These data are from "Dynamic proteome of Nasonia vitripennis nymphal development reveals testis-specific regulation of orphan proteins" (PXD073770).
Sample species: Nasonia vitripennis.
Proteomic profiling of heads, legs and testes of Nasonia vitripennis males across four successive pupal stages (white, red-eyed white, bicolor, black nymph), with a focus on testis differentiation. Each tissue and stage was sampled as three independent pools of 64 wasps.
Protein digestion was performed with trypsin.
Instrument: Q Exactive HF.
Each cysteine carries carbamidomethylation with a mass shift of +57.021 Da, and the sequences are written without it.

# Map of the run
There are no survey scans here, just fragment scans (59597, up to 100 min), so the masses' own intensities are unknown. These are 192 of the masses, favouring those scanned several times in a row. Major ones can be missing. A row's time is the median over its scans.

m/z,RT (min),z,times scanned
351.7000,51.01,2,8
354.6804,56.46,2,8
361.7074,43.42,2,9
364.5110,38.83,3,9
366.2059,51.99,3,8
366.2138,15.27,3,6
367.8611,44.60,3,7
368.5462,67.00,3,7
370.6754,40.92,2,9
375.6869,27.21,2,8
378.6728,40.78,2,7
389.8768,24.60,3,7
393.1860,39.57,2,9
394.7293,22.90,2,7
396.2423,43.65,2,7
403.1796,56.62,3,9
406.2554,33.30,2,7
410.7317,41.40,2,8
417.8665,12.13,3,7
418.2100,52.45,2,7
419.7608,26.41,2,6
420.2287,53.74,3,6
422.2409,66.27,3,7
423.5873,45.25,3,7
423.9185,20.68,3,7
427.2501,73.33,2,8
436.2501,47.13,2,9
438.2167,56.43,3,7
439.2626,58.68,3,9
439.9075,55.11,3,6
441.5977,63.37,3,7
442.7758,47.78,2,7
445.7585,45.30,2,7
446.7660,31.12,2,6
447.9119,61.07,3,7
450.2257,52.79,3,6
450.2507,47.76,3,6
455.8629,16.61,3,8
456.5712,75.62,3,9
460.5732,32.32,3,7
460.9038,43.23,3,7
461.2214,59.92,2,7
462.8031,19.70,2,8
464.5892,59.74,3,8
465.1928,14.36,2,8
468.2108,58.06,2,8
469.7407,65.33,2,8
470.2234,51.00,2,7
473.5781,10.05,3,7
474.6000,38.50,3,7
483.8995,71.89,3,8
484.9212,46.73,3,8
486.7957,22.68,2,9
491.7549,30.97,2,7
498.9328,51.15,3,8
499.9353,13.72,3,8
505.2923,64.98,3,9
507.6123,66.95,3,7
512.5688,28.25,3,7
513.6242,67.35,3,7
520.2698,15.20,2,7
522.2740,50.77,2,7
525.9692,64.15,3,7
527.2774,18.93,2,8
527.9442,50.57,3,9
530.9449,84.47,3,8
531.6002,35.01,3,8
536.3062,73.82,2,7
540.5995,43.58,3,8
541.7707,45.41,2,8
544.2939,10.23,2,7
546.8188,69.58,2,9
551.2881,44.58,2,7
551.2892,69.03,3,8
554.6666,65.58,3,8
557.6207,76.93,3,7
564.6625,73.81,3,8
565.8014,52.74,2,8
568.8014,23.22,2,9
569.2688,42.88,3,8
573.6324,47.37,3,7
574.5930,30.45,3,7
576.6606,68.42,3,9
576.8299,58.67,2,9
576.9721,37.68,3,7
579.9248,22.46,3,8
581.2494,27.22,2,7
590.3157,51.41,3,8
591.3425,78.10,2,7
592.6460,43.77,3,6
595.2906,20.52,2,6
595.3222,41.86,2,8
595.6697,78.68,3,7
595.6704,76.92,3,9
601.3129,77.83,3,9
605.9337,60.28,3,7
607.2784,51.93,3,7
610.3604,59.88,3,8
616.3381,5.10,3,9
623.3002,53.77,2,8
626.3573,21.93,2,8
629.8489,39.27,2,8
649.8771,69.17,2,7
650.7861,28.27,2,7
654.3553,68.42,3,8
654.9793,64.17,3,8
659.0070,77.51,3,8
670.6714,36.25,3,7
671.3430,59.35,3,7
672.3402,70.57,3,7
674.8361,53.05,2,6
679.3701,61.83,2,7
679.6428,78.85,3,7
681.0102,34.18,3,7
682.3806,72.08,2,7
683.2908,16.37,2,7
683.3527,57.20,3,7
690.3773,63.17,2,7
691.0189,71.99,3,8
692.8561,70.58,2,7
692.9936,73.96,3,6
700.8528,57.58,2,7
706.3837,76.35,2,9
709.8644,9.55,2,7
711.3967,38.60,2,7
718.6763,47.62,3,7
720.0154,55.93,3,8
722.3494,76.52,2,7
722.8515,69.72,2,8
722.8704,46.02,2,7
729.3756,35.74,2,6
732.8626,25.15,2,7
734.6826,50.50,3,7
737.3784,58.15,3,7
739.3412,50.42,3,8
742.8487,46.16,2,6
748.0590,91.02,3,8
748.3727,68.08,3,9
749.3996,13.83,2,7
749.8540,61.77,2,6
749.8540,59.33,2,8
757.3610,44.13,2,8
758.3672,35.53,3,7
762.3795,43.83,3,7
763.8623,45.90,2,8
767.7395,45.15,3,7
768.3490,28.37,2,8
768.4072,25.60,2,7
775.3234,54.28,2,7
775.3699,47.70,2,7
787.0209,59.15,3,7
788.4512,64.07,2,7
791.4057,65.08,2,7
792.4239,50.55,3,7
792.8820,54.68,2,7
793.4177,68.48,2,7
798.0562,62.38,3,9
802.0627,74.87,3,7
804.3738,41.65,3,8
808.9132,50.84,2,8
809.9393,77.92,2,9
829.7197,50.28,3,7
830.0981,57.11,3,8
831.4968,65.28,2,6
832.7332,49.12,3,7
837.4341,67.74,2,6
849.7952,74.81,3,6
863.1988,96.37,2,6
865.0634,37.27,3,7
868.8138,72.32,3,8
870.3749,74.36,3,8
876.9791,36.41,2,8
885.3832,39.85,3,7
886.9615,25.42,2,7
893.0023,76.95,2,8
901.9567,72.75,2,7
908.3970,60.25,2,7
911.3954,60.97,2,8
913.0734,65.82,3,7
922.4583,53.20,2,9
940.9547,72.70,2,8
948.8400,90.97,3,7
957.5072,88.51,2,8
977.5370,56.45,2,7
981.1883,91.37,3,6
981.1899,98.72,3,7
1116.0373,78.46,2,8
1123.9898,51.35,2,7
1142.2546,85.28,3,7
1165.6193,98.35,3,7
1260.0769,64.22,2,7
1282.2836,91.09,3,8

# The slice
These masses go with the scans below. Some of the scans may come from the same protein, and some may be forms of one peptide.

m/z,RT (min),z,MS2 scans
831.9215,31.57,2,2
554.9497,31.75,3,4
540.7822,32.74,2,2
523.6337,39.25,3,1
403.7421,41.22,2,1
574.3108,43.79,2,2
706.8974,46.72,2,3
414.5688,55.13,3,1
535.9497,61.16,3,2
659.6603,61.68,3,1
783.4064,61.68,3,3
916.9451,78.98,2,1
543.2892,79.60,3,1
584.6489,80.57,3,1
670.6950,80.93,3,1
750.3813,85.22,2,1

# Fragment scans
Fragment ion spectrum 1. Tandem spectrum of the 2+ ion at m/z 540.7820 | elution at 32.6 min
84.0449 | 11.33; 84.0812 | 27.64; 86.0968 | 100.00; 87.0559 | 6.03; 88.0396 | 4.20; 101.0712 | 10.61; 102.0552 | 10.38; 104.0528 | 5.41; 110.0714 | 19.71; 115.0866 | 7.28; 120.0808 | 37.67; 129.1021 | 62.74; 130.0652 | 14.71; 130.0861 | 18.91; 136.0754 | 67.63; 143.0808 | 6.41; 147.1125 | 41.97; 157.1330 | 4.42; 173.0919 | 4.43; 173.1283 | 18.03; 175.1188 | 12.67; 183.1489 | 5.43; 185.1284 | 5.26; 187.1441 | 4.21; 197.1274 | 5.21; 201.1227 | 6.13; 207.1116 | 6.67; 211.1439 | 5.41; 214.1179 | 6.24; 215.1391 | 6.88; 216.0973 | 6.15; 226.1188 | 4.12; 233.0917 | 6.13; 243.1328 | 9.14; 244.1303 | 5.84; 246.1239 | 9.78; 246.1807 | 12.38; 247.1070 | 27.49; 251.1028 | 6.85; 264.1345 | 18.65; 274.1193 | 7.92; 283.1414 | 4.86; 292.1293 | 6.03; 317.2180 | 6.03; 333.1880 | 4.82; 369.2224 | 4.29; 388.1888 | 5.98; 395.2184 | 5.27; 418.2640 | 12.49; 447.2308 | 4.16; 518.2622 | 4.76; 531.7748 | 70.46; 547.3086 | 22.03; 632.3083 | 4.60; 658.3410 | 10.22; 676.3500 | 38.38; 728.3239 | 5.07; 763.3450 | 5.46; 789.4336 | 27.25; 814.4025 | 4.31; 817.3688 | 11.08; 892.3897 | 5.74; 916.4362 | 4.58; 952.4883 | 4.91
Matched peaks: 86.0968 immonium L/I | 531.7748 parent-18(2+) | 136.0754 immonium Y | 129.1021 y1-18 | 147.1125 y1 | 676.3500 y6 | 84.0812 immonium K-17 | 789.4336 y7 | 547.3086 y5 | 130.0861 y1-17 | 264.1345 a2 | 418.2640 y4 | 246.1807 y2 | 84.0449 immonium E-18 | 817.3688 b7-18 | 101.0712 a1 | 102.0552 immonium E | 658.3410 y6-18 | 243.1328 internal LE | 274.1193 b2-18 | 215.1391 internal LE-28 | 201.1227 y4-17(2+) | 292.1293 b2 | 317.2180 y3 | 388.1888 b3-17 | 395.2184 y7(2+) | 952.4883 y8 | 916.4362 b8-18 | 173.0919 internal TA
Candidates, best first: {"QYLEETAVK": 0.99}
From: Trifunctional enzyme subunit alpha, mitochondrial (A0A7M7GF85)

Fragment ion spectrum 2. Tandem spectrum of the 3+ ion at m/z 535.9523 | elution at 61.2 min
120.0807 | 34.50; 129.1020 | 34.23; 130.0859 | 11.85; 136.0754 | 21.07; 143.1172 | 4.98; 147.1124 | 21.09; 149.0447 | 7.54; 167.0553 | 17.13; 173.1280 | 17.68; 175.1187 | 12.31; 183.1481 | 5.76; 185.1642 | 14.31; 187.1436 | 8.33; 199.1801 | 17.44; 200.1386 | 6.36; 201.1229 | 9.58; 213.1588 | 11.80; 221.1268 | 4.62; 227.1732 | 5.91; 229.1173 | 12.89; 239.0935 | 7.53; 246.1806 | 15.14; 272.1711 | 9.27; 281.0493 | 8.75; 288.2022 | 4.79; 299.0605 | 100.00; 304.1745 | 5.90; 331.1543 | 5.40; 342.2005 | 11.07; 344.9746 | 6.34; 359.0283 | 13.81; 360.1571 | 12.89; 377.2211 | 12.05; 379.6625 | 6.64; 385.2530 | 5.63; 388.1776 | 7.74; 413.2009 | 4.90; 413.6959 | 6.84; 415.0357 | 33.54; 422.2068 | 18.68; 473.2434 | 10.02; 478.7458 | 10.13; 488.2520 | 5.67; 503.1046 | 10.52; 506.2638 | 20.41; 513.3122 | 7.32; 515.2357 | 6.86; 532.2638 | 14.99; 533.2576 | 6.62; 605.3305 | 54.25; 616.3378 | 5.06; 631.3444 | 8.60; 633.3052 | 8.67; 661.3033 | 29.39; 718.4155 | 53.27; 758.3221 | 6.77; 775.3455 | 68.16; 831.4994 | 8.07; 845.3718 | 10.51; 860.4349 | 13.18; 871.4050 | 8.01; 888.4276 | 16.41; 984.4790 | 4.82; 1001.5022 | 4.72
Matched peaks: 775.3455 b7 | 605.3305 y5 | 718.4155 y6 | 120.0807 immonium F | 129.1020 y1-18 | 661.3033 b6 | 147.1124 y1 | 506.2638 y4 | 199.1801 internal IL-28 | 888.4276 b8 | 246.1806 y2 | 532.2638 b5 | 185.1642 internal LV-28 | 860.4349 a8 | 229.1173 internal VE | 360.1571 internal VEM | 377.2211 y3 | 130.0859 y1-17 | 213.1588 internal LV | 342.2005 internal LVE | 473.2434 internal LVEM | 201.1229 internal VE-28 | 633.3052 a6 | 831.4994 y7 | 871.4050 b8-17 | 388.1776 b7(2+) | 515.2357 b5-17 | 758.3221 b7-17 | 379.6625 b7-17(2+) | 227.1732 internal IL | 304.1745 b2 | 488.2520 y4-18 | 331.1543 b6(2+) | 984.4790 b9-17
Candidates, best first: {"FRGGNENILVEMVK": 0.99}
From: Trifunctional enzyme subunit alpha, mitochondrial (A0A7M7GF85)

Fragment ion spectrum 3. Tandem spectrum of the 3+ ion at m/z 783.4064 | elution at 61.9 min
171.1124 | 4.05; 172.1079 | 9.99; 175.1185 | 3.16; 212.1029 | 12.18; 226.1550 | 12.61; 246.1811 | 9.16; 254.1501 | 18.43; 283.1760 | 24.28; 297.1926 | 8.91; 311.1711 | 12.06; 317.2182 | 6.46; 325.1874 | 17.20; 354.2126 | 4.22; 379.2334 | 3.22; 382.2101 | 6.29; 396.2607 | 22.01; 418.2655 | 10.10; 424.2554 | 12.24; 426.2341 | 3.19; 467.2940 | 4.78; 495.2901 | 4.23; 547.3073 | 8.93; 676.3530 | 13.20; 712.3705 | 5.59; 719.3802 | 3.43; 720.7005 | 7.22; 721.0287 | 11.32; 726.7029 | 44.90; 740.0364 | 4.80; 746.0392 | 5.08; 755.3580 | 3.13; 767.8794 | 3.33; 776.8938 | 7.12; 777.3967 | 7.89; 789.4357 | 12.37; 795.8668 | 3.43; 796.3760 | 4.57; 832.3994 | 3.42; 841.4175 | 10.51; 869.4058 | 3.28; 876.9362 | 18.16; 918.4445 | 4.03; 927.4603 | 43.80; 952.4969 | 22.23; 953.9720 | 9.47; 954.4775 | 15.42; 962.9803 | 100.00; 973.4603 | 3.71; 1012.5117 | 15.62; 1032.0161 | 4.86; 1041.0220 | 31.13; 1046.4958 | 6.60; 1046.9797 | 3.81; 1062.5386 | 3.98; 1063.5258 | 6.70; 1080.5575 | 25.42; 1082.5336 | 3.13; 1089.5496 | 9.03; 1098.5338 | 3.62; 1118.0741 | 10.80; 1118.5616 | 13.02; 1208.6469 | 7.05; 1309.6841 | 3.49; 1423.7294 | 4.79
Relative to scan 1, this peptide measures about 1267.65 Da heavier. Recurring here: scan 1's y2, y3, y4, y5, y6, y7 and y8.
Matched peaks: 962.9803 y17(2+) | 726.7029 y20(3+) | 927.4603 y16(2+) | 1041.0220 y19(2+) | 1080.5575 y9 | 952.4969 y8 | 396.2607 a5 | 254.1501 internal PGV | 876.9362 y15(2+) | 325.1874 b4 | 1012.5117 y18(2+) | 954.4775 y17-18(2+) 13C | 676.3530 y6 | 789.4357 y7 | 424.2554 b5 | 212.1029 internal GPG | 311.1711 internal GPGV | 841.4175 y14(2+) | 418.2655 y4 | 953.9720 y17-18(2+) | 246.1811 y2 | 1089.5496 y20(2+) | 547.3073 y5 | 297.1926 a4 | 777.3967 parent-18(3+) | 776.8938 y13(2+) | 1208.6469 y10 | 1063.5258 y9-17 | 317.2182 y3 | 712.3705 y12(2+) | 1032.0161 y19-18(2+) | 1423.7294 y12 | 467.2940 a6 | 495.2901 b6 | 171.1124 b2 | 1062.5386 y9-18 | 426.2341 internal PGVAT
Candidates, best first: {"LGPGVATAEENTKQYLEETAVK": 0.99}
From: Trifunctional enzyme subunit alpha, mitochondrial (A0A7M7GF85)

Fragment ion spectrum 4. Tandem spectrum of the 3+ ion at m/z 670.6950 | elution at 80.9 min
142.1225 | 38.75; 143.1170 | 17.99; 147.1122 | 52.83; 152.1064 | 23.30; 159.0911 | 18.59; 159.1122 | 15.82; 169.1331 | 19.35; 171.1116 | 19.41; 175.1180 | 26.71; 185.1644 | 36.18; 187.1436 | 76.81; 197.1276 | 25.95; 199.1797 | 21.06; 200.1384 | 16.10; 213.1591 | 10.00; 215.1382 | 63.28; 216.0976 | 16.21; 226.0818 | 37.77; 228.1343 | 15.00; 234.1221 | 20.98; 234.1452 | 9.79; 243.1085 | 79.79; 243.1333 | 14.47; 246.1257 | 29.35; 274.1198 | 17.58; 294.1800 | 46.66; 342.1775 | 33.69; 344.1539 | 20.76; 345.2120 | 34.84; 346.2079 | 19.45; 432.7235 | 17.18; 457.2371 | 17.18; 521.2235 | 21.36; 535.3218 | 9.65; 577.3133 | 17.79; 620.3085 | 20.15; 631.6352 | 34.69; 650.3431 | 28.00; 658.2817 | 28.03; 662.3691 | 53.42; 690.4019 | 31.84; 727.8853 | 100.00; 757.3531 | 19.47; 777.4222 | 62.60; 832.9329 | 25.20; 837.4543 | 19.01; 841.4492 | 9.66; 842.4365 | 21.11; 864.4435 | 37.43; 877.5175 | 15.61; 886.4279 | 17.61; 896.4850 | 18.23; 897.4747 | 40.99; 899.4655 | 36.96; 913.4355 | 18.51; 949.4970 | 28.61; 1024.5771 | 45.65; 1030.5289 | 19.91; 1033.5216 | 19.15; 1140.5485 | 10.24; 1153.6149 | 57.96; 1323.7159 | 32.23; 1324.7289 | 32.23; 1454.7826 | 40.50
Matched peaks: 727.8853 y12(2+) | 243.1085 internal NQ | 187.1436 a2 | 215.1382 b2 | 777.4222 y13(2+) | 1153.6149 y9 | 662.3691 y11(2+) | 147.1122 y1 | 294.1800 y2 | 1024.5771 y8 | 1454.7826 y12 | 342.1775 internal NQV | 1323.7159 y11 | 1324.7289 y11 13C | 650.3431 y5 | 197.1276 b2-18 | 832.9329 y14-17(2+) | 344.1539 internal TNQ | 171.1116 internal GI | 143.1170 internal GI-28 | 577.3133 y9(2+) | 457.2371 b4 | 216.0976 internal TN | 200.1384 internal QV-28 | 877.5175 y7 | 228.1343 internal QV | 243.1333 internal IE | 841.4492 y14(2+) | 535.3218 y4
Candidates, best first: {"LTNQVMGIEFVKDQIFK": 0.99}
From: Trifunctional enzyme subunit alpha, mitochondrial (A0A7M7GF85)

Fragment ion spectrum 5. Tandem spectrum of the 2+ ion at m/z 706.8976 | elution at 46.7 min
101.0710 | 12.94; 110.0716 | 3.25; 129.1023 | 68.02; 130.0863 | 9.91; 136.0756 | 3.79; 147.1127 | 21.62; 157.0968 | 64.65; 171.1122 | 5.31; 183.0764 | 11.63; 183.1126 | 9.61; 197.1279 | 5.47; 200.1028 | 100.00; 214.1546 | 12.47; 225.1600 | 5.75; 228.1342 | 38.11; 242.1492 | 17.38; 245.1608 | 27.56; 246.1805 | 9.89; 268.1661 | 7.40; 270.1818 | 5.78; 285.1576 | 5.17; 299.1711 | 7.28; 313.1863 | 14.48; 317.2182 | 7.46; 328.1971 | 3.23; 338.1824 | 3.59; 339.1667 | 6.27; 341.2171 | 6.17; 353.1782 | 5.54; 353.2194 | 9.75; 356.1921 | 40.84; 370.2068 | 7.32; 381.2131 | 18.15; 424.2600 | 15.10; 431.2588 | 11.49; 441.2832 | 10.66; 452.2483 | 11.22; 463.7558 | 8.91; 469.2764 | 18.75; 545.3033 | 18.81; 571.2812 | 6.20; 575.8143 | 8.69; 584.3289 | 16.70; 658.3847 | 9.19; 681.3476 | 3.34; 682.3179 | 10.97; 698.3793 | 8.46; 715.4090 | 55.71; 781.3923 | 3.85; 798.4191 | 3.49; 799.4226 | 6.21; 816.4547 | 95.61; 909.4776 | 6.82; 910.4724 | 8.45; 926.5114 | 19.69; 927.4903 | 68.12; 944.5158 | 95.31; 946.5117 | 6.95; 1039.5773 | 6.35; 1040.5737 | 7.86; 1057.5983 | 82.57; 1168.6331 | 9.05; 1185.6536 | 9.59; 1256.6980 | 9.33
Matched peaks: 200.1028 internal AQ | 816.4547 y8 | 944.5158 y9 | 1057.5983 y10 | 927.4903 y9-17 | 129.1023 a2 | 157.0968 b2 | 715.4090 y7 | 356.1921 b4 | 228.1342 b3 | 147.1127 y1 | 926.5114 y9-18 | 545.3033 y5 | 469.2764 b5 | 242.1492 internal QI | 584.3289 y11-18(2+) | 313.1863 internal AQI | 101.0710 immonium Q | 214.1546 internal QI-28 | 431.2588 y4 | 452.2483 b5-17 | 441.2832 a5 | 130.0863 y1-17 | 246.1805 y2 | 1185.6536 y11 | 1256.6980 y12 | 658.3847 y6 | 1168.6331 y11-17 | 463.7558 y9-18(2+) | 698.3793 b7 | 1040.5737 y10-17 | 317.2182 y3 | 370.2068 internal QIQ | 299.1711 internal VAQ | 339.1667 b4-17 | 799.4226 y8-17 | 171.1122 internal VA | 285.1576 internal GLN | 338.1824 b4-18 | 328.1971 a4
Candidates, best first: {"GVAQIQTGLNNAVK": 0.99}
From: Trifunctional enzyme subunit alpha, mitochondrial (A0A7M7GF85)

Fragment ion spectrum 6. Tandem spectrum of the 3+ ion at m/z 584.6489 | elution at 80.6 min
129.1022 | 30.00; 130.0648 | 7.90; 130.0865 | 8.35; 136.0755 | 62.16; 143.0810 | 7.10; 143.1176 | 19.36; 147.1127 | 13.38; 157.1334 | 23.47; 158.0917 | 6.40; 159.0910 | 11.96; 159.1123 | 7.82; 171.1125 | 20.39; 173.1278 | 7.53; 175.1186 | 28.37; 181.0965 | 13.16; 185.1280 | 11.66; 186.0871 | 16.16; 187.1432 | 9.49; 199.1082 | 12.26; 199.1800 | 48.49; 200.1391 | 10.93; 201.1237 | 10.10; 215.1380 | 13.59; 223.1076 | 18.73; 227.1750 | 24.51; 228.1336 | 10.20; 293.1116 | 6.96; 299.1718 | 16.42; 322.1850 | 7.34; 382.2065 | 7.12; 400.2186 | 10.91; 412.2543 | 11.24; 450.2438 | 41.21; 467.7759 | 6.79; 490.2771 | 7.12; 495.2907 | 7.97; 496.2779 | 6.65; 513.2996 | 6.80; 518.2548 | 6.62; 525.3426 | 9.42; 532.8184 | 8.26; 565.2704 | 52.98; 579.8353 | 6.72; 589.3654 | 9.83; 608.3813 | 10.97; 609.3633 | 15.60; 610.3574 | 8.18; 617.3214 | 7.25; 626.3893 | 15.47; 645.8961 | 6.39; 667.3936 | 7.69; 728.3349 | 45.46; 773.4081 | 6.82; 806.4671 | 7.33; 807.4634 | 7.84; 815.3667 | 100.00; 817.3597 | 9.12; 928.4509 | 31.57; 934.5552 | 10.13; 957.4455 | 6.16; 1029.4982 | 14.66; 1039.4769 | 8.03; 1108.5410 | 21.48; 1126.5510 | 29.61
Matched peaks: 815.3667 y6 | 136.0755 immonium Y | 565.2704 y4 | 199.1800 a2 | 728.3349 y5 | 450.2438 y3 | 928.4509 y7 | 1126.5510 y9 | 175.1186 y1 | 227.1750 b2 | 157.1334 internal LA-28 | 1108.5410 y9-18 | 171.1125 internal TP-28 | 299.1718 internal LAN | 186.0871 internal AN | 609.3633 b6-17 | 626.3893 b6 | 1029.4982 y8 | 215.1380 internal LT | 181.0965 internal TP-18 | 199.1082 internal TP | 185.1280 internal LA | 412.2543 b4 | 608.3813 b6-18 | 200.1391 internal NL-28 | 400.2186 internal ANLT | 228.1336 internal NL | 201.1237 internal LS | 187.1432 internal LT-28 | 525.3426 b5 | 807.4634 b8-17 | 173.1278 internal LS-28 | 322.1850 y2 | 158.0917 y1-17
Candidates, best first: {"LLANLTPTLSYDQFR": 0.99}
From: Trifunctional enzyme subunit alpha, mitochondrial (A0A7M7GF85)

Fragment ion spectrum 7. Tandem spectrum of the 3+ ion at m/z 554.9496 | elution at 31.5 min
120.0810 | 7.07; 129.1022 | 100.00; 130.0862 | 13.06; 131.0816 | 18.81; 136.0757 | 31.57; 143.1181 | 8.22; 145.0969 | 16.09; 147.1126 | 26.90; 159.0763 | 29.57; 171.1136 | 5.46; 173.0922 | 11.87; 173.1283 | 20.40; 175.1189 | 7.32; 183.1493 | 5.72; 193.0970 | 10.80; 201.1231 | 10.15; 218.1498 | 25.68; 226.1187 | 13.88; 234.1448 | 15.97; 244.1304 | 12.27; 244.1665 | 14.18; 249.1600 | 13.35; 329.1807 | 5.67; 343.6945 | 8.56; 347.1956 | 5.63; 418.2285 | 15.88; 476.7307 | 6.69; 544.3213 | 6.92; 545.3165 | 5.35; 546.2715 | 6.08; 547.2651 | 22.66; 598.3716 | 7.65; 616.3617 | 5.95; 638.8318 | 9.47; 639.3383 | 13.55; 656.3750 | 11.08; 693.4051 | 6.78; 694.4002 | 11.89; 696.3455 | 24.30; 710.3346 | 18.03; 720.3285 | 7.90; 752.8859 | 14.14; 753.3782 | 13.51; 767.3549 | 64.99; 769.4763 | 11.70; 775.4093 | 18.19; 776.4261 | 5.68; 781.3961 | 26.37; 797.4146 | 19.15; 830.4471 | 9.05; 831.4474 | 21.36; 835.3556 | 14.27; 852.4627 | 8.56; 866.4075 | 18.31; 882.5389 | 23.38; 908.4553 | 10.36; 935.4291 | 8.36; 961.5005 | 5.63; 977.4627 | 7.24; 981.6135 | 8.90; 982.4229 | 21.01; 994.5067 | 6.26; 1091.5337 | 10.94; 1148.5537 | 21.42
Matched peaks: 129.1022 y1-18 | 767.3549 y7 | 136.0757 immonium Y | 159.0763 b2 | 147.1126 y1 | 781.3961 y15(2+) | 218.1498 y2 | 696.3455 y13(2+) | 1148.5537 y11 | 797.4146 b8 | 131.0816 a2 | 710.3346 y6 | 418.2285 y4 | 244.1665 a3 | 752.8859 y14(2+) | 226.1187 internal PQ | 639.3383 y12(2+) 13C | 130.0862 y1-17 | 244.1304 internal DK | 1091.5337 y10 | 201.1231 y2-17 | 638.8318 y12(2+) | 143.1181 internal GL-28 | 977.4627 y9-17 | 546.2715 y10(2+) | 329.1807 y3-18 | 347.1956 y3 | 171.1136 internal GL
Candidates, best first: {"TGLDKGPQVGYEAEAK": 0.99}
From: Trifunctional enzyme subunit alpha, mitochondrial (A0A7M7GF85)

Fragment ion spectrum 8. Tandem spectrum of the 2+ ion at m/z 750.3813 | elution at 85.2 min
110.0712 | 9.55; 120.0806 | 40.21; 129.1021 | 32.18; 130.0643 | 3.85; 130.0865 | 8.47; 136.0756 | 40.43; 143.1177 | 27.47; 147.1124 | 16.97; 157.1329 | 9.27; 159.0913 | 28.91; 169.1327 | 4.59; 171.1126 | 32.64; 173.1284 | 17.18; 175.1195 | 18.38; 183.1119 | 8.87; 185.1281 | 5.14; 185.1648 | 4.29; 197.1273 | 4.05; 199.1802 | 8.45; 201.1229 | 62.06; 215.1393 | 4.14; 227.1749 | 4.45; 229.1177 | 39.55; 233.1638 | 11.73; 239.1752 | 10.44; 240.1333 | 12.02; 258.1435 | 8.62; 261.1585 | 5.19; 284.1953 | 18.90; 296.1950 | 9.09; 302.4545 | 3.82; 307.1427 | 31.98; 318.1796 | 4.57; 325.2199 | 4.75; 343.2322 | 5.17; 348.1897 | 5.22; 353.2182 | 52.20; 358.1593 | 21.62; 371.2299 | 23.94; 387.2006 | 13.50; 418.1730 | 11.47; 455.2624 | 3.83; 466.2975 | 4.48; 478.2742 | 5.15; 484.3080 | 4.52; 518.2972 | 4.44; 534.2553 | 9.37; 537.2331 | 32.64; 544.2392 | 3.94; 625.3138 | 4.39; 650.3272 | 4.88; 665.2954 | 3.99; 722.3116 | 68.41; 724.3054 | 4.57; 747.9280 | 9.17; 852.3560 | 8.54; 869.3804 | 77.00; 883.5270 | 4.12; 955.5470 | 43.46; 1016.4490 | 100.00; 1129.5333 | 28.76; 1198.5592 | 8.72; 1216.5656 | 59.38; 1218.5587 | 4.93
Matched peaks: 1016.4490 y8 | 869.3804 y7 | 722.3116 y6 | 201.1229 internal IS | 1216.5656 y10 | 353.2182 b4-18 | 120.0806 immonium F | 171.1126 b2 | 537.2331 y4 | 129.1021 y1-18 | 307.1427 y2 | 1129.5333 y9 | 143.1177 a2 | 371.2299 b4 | 284.1953 b3 | 173.1284 internal IS-28 | 147.1124 y1 | 233.1638 internal LF-28 | 418.1730 y3-18 | 183.1119 internal IS-18 | 1198.5592 y10-18 | 852.3560 y7-17 | 130.0865 y1-17 | 199.1802 internal LI-28 | 348.1897 internal SLF | 261.1585 internal LF | 343.2322 a4 | 484.3080 b5 | 466.2975 b5-18 | 227.1749 internal LI | 665.2954 y5
Candidates, best first: {"GLISLFFGQTECK": 0.99}
From: Trifunctional enzyme subunit alpha, mitochondrial (A0A7M7GF85)

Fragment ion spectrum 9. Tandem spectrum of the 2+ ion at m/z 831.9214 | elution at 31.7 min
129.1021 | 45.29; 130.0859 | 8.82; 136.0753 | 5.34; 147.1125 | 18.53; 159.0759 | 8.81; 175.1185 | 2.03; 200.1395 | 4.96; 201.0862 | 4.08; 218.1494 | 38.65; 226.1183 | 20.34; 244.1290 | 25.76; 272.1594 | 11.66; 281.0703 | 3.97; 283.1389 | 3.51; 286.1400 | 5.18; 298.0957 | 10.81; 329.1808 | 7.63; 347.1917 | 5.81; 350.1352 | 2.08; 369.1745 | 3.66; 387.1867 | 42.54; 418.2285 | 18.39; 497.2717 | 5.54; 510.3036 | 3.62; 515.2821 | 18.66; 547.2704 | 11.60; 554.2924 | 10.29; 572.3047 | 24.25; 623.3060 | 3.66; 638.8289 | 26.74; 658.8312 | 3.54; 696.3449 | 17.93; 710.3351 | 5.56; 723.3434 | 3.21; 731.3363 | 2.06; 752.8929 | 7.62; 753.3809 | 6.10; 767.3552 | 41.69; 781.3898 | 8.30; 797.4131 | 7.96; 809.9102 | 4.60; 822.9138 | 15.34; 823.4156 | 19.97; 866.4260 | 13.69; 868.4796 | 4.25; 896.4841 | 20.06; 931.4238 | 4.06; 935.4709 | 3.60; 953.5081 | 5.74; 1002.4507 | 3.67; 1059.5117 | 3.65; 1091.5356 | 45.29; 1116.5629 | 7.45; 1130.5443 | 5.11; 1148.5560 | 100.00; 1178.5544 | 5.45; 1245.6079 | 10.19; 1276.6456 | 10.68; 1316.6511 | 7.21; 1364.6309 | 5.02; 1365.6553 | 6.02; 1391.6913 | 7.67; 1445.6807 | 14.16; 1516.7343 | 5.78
The same neutral mass as scan 7, in a different charge state and at about the same time. The peaks in common include that scan's y6, y7, y10, y11, y12(2+), y13(2+), y14(2+) and y15(2+).
Matched peaks: 1148.5560 y11 | 129.1021 y1-18 | 1091.5356 y10 | 387.1867 b4 | 767.3552 y7 | 218.1494 y2 | 638.8289 y12(2+) | 244.1290 internal DK | 572.3047 b6 | 226.1183 internal PQ | 896.4841 b9 | 823.4156 parent-17(2+) | 515.2821 b5 | 147.1125 y1 | 418.2285 y4 | 696.3449 y13(2+) | 822.9138 parent-18(2+) | 1445.6807 b14 | 866.4260 y8 | 272.1594 b3 | 547.2704 y5 | 1276.6456 y12 | 554.2924 b6-18 | 1245.6079 b12 | 130.0859 y1-17 | 159.0759 b2 | 781.3898 y15(2+) | 797.4131 b8 | 1391.6913 y13 | 329.1808 y3-18 | 752.8929 y14(2+) | 1116.5629 b11 | 1316.6511 b13 | 347.1917 y3 | 1516.7343 b15 | 953.5081 b10 | 710.3351 y6 | 497.2717 b5-18 | 136.0753 immonium Y | 286.1400 internal GLD | 1130.5443 y11-18 | 200.1395 y2-18 | 201.0862 internal EA | 623.3060 b12(2+) | 369.1745 b4-18 | 658.8312 b13(2+) | 283.1389 internal GPQ | 723.3434 b14(2+) | 350.1352 internal GYE
Candidates, best first: {"TGLDKGPQVGYEAEAK": 0.99}
From: Trifunctional enzyme subunit alpha, mitochondrial (A0A7M7GF85)

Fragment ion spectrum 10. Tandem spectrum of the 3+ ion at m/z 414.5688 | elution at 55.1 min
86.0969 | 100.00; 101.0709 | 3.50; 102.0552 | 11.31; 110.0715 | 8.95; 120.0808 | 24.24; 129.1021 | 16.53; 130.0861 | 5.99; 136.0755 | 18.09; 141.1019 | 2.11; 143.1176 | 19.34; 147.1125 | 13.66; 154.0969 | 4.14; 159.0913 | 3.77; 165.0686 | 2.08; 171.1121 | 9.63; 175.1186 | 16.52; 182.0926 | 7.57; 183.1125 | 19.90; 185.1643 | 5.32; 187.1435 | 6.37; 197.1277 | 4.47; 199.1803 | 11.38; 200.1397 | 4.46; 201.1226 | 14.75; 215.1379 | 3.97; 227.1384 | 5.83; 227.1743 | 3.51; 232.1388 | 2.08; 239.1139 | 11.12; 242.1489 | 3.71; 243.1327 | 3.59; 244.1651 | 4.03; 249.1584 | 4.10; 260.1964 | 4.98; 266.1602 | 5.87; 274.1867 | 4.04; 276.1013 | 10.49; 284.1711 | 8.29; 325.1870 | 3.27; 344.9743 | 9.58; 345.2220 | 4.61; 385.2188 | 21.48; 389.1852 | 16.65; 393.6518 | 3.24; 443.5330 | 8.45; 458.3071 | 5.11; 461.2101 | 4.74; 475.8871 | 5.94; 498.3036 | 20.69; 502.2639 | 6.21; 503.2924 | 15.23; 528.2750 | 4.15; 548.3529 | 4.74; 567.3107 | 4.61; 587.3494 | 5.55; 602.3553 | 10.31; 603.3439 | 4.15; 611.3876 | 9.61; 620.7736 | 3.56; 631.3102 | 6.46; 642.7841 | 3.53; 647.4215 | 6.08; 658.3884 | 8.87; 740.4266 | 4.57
Matched peaks: 86.0969 immonium L/I | 385.2188 y3 | 498.3036 y4 | 389.1852 b3 | 129.1021 y1-18 | 147.1125 y1 | 102.0552 immonium E | 276.1013 b2 | 611.3876 y5 | 110.0715 immonium H | 284.1711 y2 | 631.3102 b5 | 502.2639 b4 | 130.0861 y1-17 | 266.1602 y2-18 | 567.3107 b5-64 | 740.4266 y6 | 101.0709 immonium Q | 325.1870 b3-64
Candidates, best first: {"M(ox)QLLEIITHK": 0.99}
From: Trifunctional enzyme subunit alpha, mitochondrial (A0A7M7GF85)

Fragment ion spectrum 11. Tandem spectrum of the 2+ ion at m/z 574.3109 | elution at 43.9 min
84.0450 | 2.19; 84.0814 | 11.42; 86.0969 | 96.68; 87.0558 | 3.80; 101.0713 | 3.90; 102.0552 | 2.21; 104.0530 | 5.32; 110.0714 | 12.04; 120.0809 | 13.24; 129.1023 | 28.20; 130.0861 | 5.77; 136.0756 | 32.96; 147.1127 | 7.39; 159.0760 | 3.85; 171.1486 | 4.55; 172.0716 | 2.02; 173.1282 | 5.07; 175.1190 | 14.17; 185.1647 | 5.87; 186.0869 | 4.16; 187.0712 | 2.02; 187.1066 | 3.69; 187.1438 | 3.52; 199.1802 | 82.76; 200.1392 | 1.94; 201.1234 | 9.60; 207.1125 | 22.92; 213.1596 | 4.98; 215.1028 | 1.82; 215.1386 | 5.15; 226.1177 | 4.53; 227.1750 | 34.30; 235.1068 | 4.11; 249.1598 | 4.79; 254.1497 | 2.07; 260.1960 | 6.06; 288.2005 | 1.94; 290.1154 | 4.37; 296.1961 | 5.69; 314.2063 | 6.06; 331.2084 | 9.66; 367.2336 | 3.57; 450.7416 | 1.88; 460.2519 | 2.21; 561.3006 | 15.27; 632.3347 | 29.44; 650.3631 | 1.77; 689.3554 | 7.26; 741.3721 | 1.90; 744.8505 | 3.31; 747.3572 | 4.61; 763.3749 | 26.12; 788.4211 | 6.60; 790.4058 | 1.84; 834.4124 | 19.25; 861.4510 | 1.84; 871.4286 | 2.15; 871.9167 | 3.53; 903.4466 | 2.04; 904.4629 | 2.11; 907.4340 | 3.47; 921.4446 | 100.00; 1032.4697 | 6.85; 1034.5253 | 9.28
Matched peaks: 921.4446 y9 | 86.0969 immonium L/I | 199.1802 a2 | 227.1750 b2 | 632.3347 y6 | 763.3749 y7 | 834.4124 y8 | 561.3006 y5 | 175.1190 y1 | 331.2084 y3 | 201.1234 internal LS | 1034.5253 y10 | 314.2063 b3 | 296.1961 b3-18 | 104.0530 immonium M | 173.1282 internal LS-28 | 290.1154 internal SAM | 159.0760 internal SA | 367.2336 b4-18 | 102.0552 immonium E | 460.2519 y4 | 84.0450 immonium E-18 | 187.0712 internal EG
Candidates, best first: {"ILSAMATEGVR": 0.99}
From: Trifunctional enzyme subunit alpha, mitochondrial (A0A7M7GF85)

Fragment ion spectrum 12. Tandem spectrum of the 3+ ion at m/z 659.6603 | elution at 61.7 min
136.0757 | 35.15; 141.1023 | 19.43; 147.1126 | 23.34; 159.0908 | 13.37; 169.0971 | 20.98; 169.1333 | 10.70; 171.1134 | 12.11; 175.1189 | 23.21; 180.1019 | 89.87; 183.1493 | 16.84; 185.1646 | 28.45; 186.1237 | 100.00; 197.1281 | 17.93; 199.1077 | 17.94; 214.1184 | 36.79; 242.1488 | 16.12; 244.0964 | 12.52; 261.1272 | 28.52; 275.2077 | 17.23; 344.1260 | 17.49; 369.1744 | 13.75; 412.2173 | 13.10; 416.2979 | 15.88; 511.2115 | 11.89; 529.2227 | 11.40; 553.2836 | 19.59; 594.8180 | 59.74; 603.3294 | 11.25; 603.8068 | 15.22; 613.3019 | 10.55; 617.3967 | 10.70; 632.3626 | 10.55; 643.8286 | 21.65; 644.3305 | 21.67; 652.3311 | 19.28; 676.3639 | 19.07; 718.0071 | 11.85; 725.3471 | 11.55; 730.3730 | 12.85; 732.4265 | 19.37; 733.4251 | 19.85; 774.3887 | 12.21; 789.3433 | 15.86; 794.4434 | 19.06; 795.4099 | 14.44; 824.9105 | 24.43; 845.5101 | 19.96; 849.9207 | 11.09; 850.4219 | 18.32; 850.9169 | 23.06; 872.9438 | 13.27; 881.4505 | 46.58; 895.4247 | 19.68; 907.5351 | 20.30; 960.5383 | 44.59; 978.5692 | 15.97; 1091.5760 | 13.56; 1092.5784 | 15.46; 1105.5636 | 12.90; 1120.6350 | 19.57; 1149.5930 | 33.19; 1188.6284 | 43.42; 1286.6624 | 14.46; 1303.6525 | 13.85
Matched peaks: 594.8180 y10(2+) | 960.5383 y8 | 1188.6284 y10 | 261.1272 b2 | 147.1126 y1 | 850.9169 y15-17(2+) 13C | 845.5101 y7 | 732.4265 y6 | 652.3311 y11(2+) | 850.4219 y15-17(2+) | 197.1281 b2-64 | 344.1260 internal DPM | 275.2077 y2 | 789.3433 b7 | 1303.6525 y11 | 369.1744 internal GVDP | 1091.5760 y9 | 730.3730 y13(2+) | 725.3471 b7-64 | 849.9207 y15-18(2+) | 617.3967 y5
Candidates, best first: {"LM(ox)QEGVDPMDLDQLTKK": 0.99}
From: Trifunctional enzyme subunit alpha, mitochondrial (A0A7M7GF85)
Likely interfering peptide: NVLTNFHGMDLTTDKLR, 3+, precursor 659.01. Ions: 175.1189 y1 | 214.1184 b2 | 416.2979 y3 | 733.4251 y6 | 1092.5784 y9 | 1149.5930 y10

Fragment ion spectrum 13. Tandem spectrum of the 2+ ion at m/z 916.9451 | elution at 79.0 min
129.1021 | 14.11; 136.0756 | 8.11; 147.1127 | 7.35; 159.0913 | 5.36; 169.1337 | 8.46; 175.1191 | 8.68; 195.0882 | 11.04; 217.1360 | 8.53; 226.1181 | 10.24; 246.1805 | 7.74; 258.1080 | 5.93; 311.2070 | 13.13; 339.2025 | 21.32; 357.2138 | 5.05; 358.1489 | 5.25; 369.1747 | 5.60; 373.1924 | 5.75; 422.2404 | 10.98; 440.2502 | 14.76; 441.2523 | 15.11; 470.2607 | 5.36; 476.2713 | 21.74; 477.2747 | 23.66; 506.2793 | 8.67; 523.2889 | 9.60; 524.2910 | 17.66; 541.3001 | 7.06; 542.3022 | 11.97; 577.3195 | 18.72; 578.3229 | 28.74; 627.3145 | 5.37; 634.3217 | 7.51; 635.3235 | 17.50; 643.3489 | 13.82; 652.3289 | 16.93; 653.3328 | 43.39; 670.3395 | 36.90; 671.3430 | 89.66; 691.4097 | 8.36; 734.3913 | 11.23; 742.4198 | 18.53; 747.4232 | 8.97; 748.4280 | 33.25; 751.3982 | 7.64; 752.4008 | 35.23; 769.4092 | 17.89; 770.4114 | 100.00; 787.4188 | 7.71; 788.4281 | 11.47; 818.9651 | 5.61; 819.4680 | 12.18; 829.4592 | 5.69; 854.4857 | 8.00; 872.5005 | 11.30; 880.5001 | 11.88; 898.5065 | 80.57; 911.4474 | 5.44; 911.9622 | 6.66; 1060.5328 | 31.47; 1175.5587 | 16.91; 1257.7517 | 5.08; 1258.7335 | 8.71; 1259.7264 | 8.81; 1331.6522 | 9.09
Matched peaks: 1060.5328 y9 | 1175.5587 y10 | 129.1021 y1-18 | 1331.6522 y12 | 217.1360 a2 | 147.1127 y1 | 373.1924 b3
Candidates, best first: {"LMQEGVDPMDLDQLTK": 0.90}
From: Trifunctional enzyme subunit alpha, mitochondrial (A0A7M7GF85)

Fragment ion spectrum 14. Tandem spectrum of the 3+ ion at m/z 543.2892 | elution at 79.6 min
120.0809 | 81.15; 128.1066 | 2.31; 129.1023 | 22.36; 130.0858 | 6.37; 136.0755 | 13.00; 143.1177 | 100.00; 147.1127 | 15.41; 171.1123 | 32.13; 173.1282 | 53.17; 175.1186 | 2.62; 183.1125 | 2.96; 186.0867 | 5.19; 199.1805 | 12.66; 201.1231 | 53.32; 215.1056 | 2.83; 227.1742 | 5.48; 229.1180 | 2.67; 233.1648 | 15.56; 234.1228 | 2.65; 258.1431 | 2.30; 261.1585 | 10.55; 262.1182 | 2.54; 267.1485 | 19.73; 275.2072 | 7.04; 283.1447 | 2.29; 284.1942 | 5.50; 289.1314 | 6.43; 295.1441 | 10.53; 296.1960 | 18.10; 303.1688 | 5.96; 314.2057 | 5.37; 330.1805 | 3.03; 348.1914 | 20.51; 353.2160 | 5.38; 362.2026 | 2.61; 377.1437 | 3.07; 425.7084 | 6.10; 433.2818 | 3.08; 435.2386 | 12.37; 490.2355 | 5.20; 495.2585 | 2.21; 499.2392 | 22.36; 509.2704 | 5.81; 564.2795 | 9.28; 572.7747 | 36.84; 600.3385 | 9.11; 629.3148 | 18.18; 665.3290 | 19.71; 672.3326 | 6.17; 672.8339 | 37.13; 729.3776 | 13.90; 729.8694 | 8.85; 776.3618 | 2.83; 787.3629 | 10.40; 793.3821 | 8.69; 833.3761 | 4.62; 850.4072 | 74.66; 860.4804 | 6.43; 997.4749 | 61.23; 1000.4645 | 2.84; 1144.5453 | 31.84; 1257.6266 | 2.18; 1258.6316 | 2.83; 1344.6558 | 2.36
Compared with scan 8, this peptide measures about 128.10 Da heavier. Recurring here: scan 8's b2, b3 and y1. Moved by the same mass: scan 8's y2 to 435.2386 (y3 here), y4 to 665.3290 (y5 here), y5 to 793.3821 (y6 here), y6 to 850.4072 (y7 here), y7 to 997.4749 (y8 here).
Matched peaks: 143.1177 a2 | 120.0809 immonium F | 850.4072 y7 | 997.4749 y8 | 201.1231 internal IS | 173.1282 internal IS-28 | 672.8339 y11(2+) | 572.7747 y9(2+) | 171.1123 b2 | 1144.5453 y9 | 129.1023 y1-18 | 499.2392 y8(2+) | 348.1914 internal SLF | 267.1485 internal FF-28 | 665.3290 y5 | 629.3148 y10(2+) | 296.1960 internal LIS-18 | 233.1648 internal LF-28 | 147.1127 y1 | 729.3776 y12(2+) | 199.1805 internal LI-28 | 435.2386 y3 | 261.1585 internal LF | 295.1441 internal FF | 564.2795 y4 | 793.3821 y6 | 275.2072 y2 | 289.1314 internal CK | 130.0858 y1-17 | 425.7084 y7(2+) | 284.1942 b3 | 227.1742 internal LI | 353.2160 b4-18 | 314.2057 internal LIS | 490.2355 y8-18(2+) | 186.0867 internal GQ | 833.3761 y7-17 | 330.1805 internal SLF-18 | 183.1125 internal IS-18 | 1258.6316 y10 13C | 776.3618 y6-17 | 1344.6558 y11 | 495.2585 internal SLFF | 1257.6266 y10
Candidates, best first: {"GLISLFFGQTECKK": 0.99}
From: Trifunctional enzyme subunit alpha, mitochondrial (A0A7M7GF85)

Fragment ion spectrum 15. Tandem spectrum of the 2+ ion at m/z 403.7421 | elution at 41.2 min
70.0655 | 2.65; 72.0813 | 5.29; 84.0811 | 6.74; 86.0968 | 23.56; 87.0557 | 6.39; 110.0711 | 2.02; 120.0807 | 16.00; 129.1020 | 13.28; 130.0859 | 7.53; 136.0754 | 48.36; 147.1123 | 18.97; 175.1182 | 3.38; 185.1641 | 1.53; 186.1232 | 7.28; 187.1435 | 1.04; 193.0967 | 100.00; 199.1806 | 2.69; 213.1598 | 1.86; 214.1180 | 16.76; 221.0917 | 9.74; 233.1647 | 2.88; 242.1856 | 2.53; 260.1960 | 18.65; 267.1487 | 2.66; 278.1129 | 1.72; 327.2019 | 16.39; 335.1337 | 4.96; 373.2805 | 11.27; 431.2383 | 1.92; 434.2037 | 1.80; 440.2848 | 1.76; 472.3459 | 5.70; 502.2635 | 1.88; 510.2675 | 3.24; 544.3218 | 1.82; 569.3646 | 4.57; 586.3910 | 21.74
Matched peaks: 193.0967 a2 | 136.0754 immonium Y | 86.0968 immonium L/I | 586.3910 y5 | 147.1123 y1 | 260.1960 y2 | 214.1180 internal NV | 327.2019 internal NVI | 129.1020 y1-18 | 373.2805 y3 | 221.0917 b2 | 130.0859 y1-17 | 186.1232 internal NV-28 | 84.0811 immonium K-17 | 87.0557 immonium N | 472.3459 y4 | 72.0813 immonium V | 335.1337 b3 | 569.3646 y5-17 | 242.1856 y2-18 | 213.1598 internal VI | 434.2037 b4 | 440.2848 internal NVIL | 278.1129 internal YN | 185.1641 internal VI-28
Candidates, best first: {"GYNVILK": 0.99}
From: Trifunctional enzyme subunit alpha, mitochondrial (A0A7M7GF85)

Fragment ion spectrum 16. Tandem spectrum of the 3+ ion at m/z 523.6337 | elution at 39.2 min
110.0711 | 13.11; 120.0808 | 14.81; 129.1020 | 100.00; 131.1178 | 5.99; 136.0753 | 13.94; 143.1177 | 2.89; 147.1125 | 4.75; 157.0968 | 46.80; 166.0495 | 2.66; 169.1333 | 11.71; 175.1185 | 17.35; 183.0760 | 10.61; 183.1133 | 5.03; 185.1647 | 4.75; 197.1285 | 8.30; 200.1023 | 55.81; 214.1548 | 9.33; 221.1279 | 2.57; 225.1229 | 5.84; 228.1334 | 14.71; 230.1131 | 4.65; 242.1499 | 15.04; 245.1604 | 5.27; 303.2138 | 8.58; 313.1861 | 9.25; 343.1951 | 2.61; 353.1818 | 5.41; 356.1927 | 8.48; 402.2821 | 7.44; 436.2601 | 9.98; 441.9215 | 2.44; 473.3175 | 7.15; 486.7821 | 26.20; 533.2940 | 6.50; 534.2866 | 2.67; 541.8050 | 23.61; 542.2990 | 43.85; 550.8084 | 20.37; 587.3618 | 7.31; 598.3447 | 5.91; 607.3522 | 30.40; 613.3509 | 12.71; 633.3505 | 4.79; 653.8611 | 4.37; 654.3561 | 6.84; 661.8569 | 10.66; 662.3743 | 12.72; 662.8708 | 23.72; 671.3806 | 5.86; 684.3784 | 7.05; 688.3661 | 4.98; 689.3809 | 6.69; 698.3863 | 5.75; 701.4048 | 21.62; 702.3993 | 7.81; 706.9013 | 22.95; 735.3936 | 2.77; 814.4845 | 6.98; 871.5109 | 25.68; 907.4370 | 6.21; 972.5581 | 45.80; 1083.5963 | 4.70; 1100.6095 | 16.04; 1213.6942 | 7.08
Relative to scan 5, the neutral mass is about 156.10 Da heavier. Recurring here: that scan's b2, b3, b4 and b7. Shifted by that mass: scan 5's y1 to 303.2138 (y2 here), y2 to 402.2821 (y3 here), y3 to 473.3175 (y4 here), y4 to 587.3618 (y5 here), y5 to 701.4048 (y6 here).
Matched peaks: 129.1020 a2 | 200.1023 internal AQ | 157.0968 b2 | 972.5581 y9 | 542.2990 y10-17(2+) | 607.3522 y11(2+) | 486.7821 y9(2+) | 871.5109 y8 | 662.8708 y12-17(2+) | 541.8050 y10-18(2+) | 706.9013 y13(2+) | 701.4048 y6 | 550.8084 y10(2+) | 175.1185 y1 | 1100.6095 y10 | 242.1499 internal QI | 228.1334 b3 | 662.3743 y12-18(2+) | 436.2601 y8(2+) | 214.1548 internal QI-28 | 313.1861 internal AQI | 303.2138 y2 | 356.1927 b4 | 402.2821 y3 | 587.3618 y5 | 473.3175 y4 | 1213.6942 y11 | 684.3784 y6-17 | 814.4845 y7 | 689.3809 b14-17(2+) | 598.3447 y11-18(2+) | 671.3806 y12(2+) | 698.3863 b7 | 1083.5963 y10-17 | 230.1131 internal QT | 343.1951 internal IQT
Candidates, best first: {"GVAQIQTGLNNAVKR": 0.99}
From: Trifunctional enzyme subunit alpha, mitochondrial (A0A7M7GF85)

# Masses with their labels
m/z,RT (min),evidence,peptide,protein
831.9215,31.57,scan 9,TGLDKGPQVGYEAEAK,"Trifunctional enzyme subunit alpha, mitochondrial (A0A7M7GF85)"
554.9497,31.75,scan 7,TGLDKGPQVGYEAEAK,"Trifunctional enzyme subunit alpha, mitochondrial (A0A7M7GF85)"
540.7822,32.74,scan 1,QYLEETAVK,"Trifunctional enzyme subunit alpha, mitochondrial (A0A7M7GF85)"
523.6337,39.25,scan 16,GVAQIQTGLNNAVKR,"Trifunctional enzyme subunit alpha, mitochondrial (A0A7M7GF85)"
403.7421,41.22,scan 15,GYNVILK,"Trifunctional enzyme subunit alpha, mitochondrial (A0A7M7GF85)"
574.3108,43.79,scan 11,ILSAMATEGVR,"Trifunctional enzyme subunit alpha, mitochondrial (A0A7M7GF85)"
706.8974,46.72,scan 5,GVAQIQTGLNNAVK,"Trifunctional enzyme subunit alpha, mitochondrial (A0A7M7GF85)"
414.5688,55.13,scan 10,M(ox)QLLEIITHK,"Trifunctional enzyme subunit alpha, mitochondrial (A0A7M7GF85)"
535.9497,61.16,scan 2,FRGGNENILVEMVK,"Trifunctional enzyme subunit alpha, mitochondrial (A0A7M7GF85)"
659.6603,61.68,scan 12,LM(ox)QEGVDPMDLDQLTKK,"Trifunctional enzyme subunit alpha, mitochondrial (A0A7M7GF85)"
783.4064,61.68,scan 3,LGPGVATAEENTKQYLEETAVK,"Trifunctional enzyme subunit alpha, mitochondrial (A0A7M7GF85)"
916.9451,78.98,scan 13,LMQEGVDPMDLDQLTK,"Trifunctional enzyme subunit alpha, mitochondrial (A0A7M7GF85)"
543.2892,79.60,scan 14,GLISLFFGQTECKK,"Trifunctional enzyme subunit alpha, mitochondrial (A0A7M7GF85)"
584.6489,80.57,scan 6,LLANLTPTLSYDQFR,"Trifunctional enzyme subunit alpha, mitochondrial (A0A7M7GF85)"
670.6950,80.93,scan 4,LTNQVMGIEFVKDQIFK,"Trifunctional enzyme subunit alpha, mitochondrial (A0A7M7GF85)"
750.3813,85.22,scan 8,GLISLFFGQTECK,"Trifunctional enzyme subunit alpha, mitochondrial (A0A7M7GF85)"

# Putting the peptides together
- Scans 1, 2, 3, 4, 5, 6, 7, 8, 9, 10, 11, 12, 13, 14, 15 and 16: 15 peptides of Trifunctional enzyme subunit alpha, mitochondrial (A0A7M7GF85). These scans cover residues 226-247, 270-286, 312-327, 340-353, 386-392, 402-416, 427-441, 508-517, 552-579 and 613-626 of its 765 residues.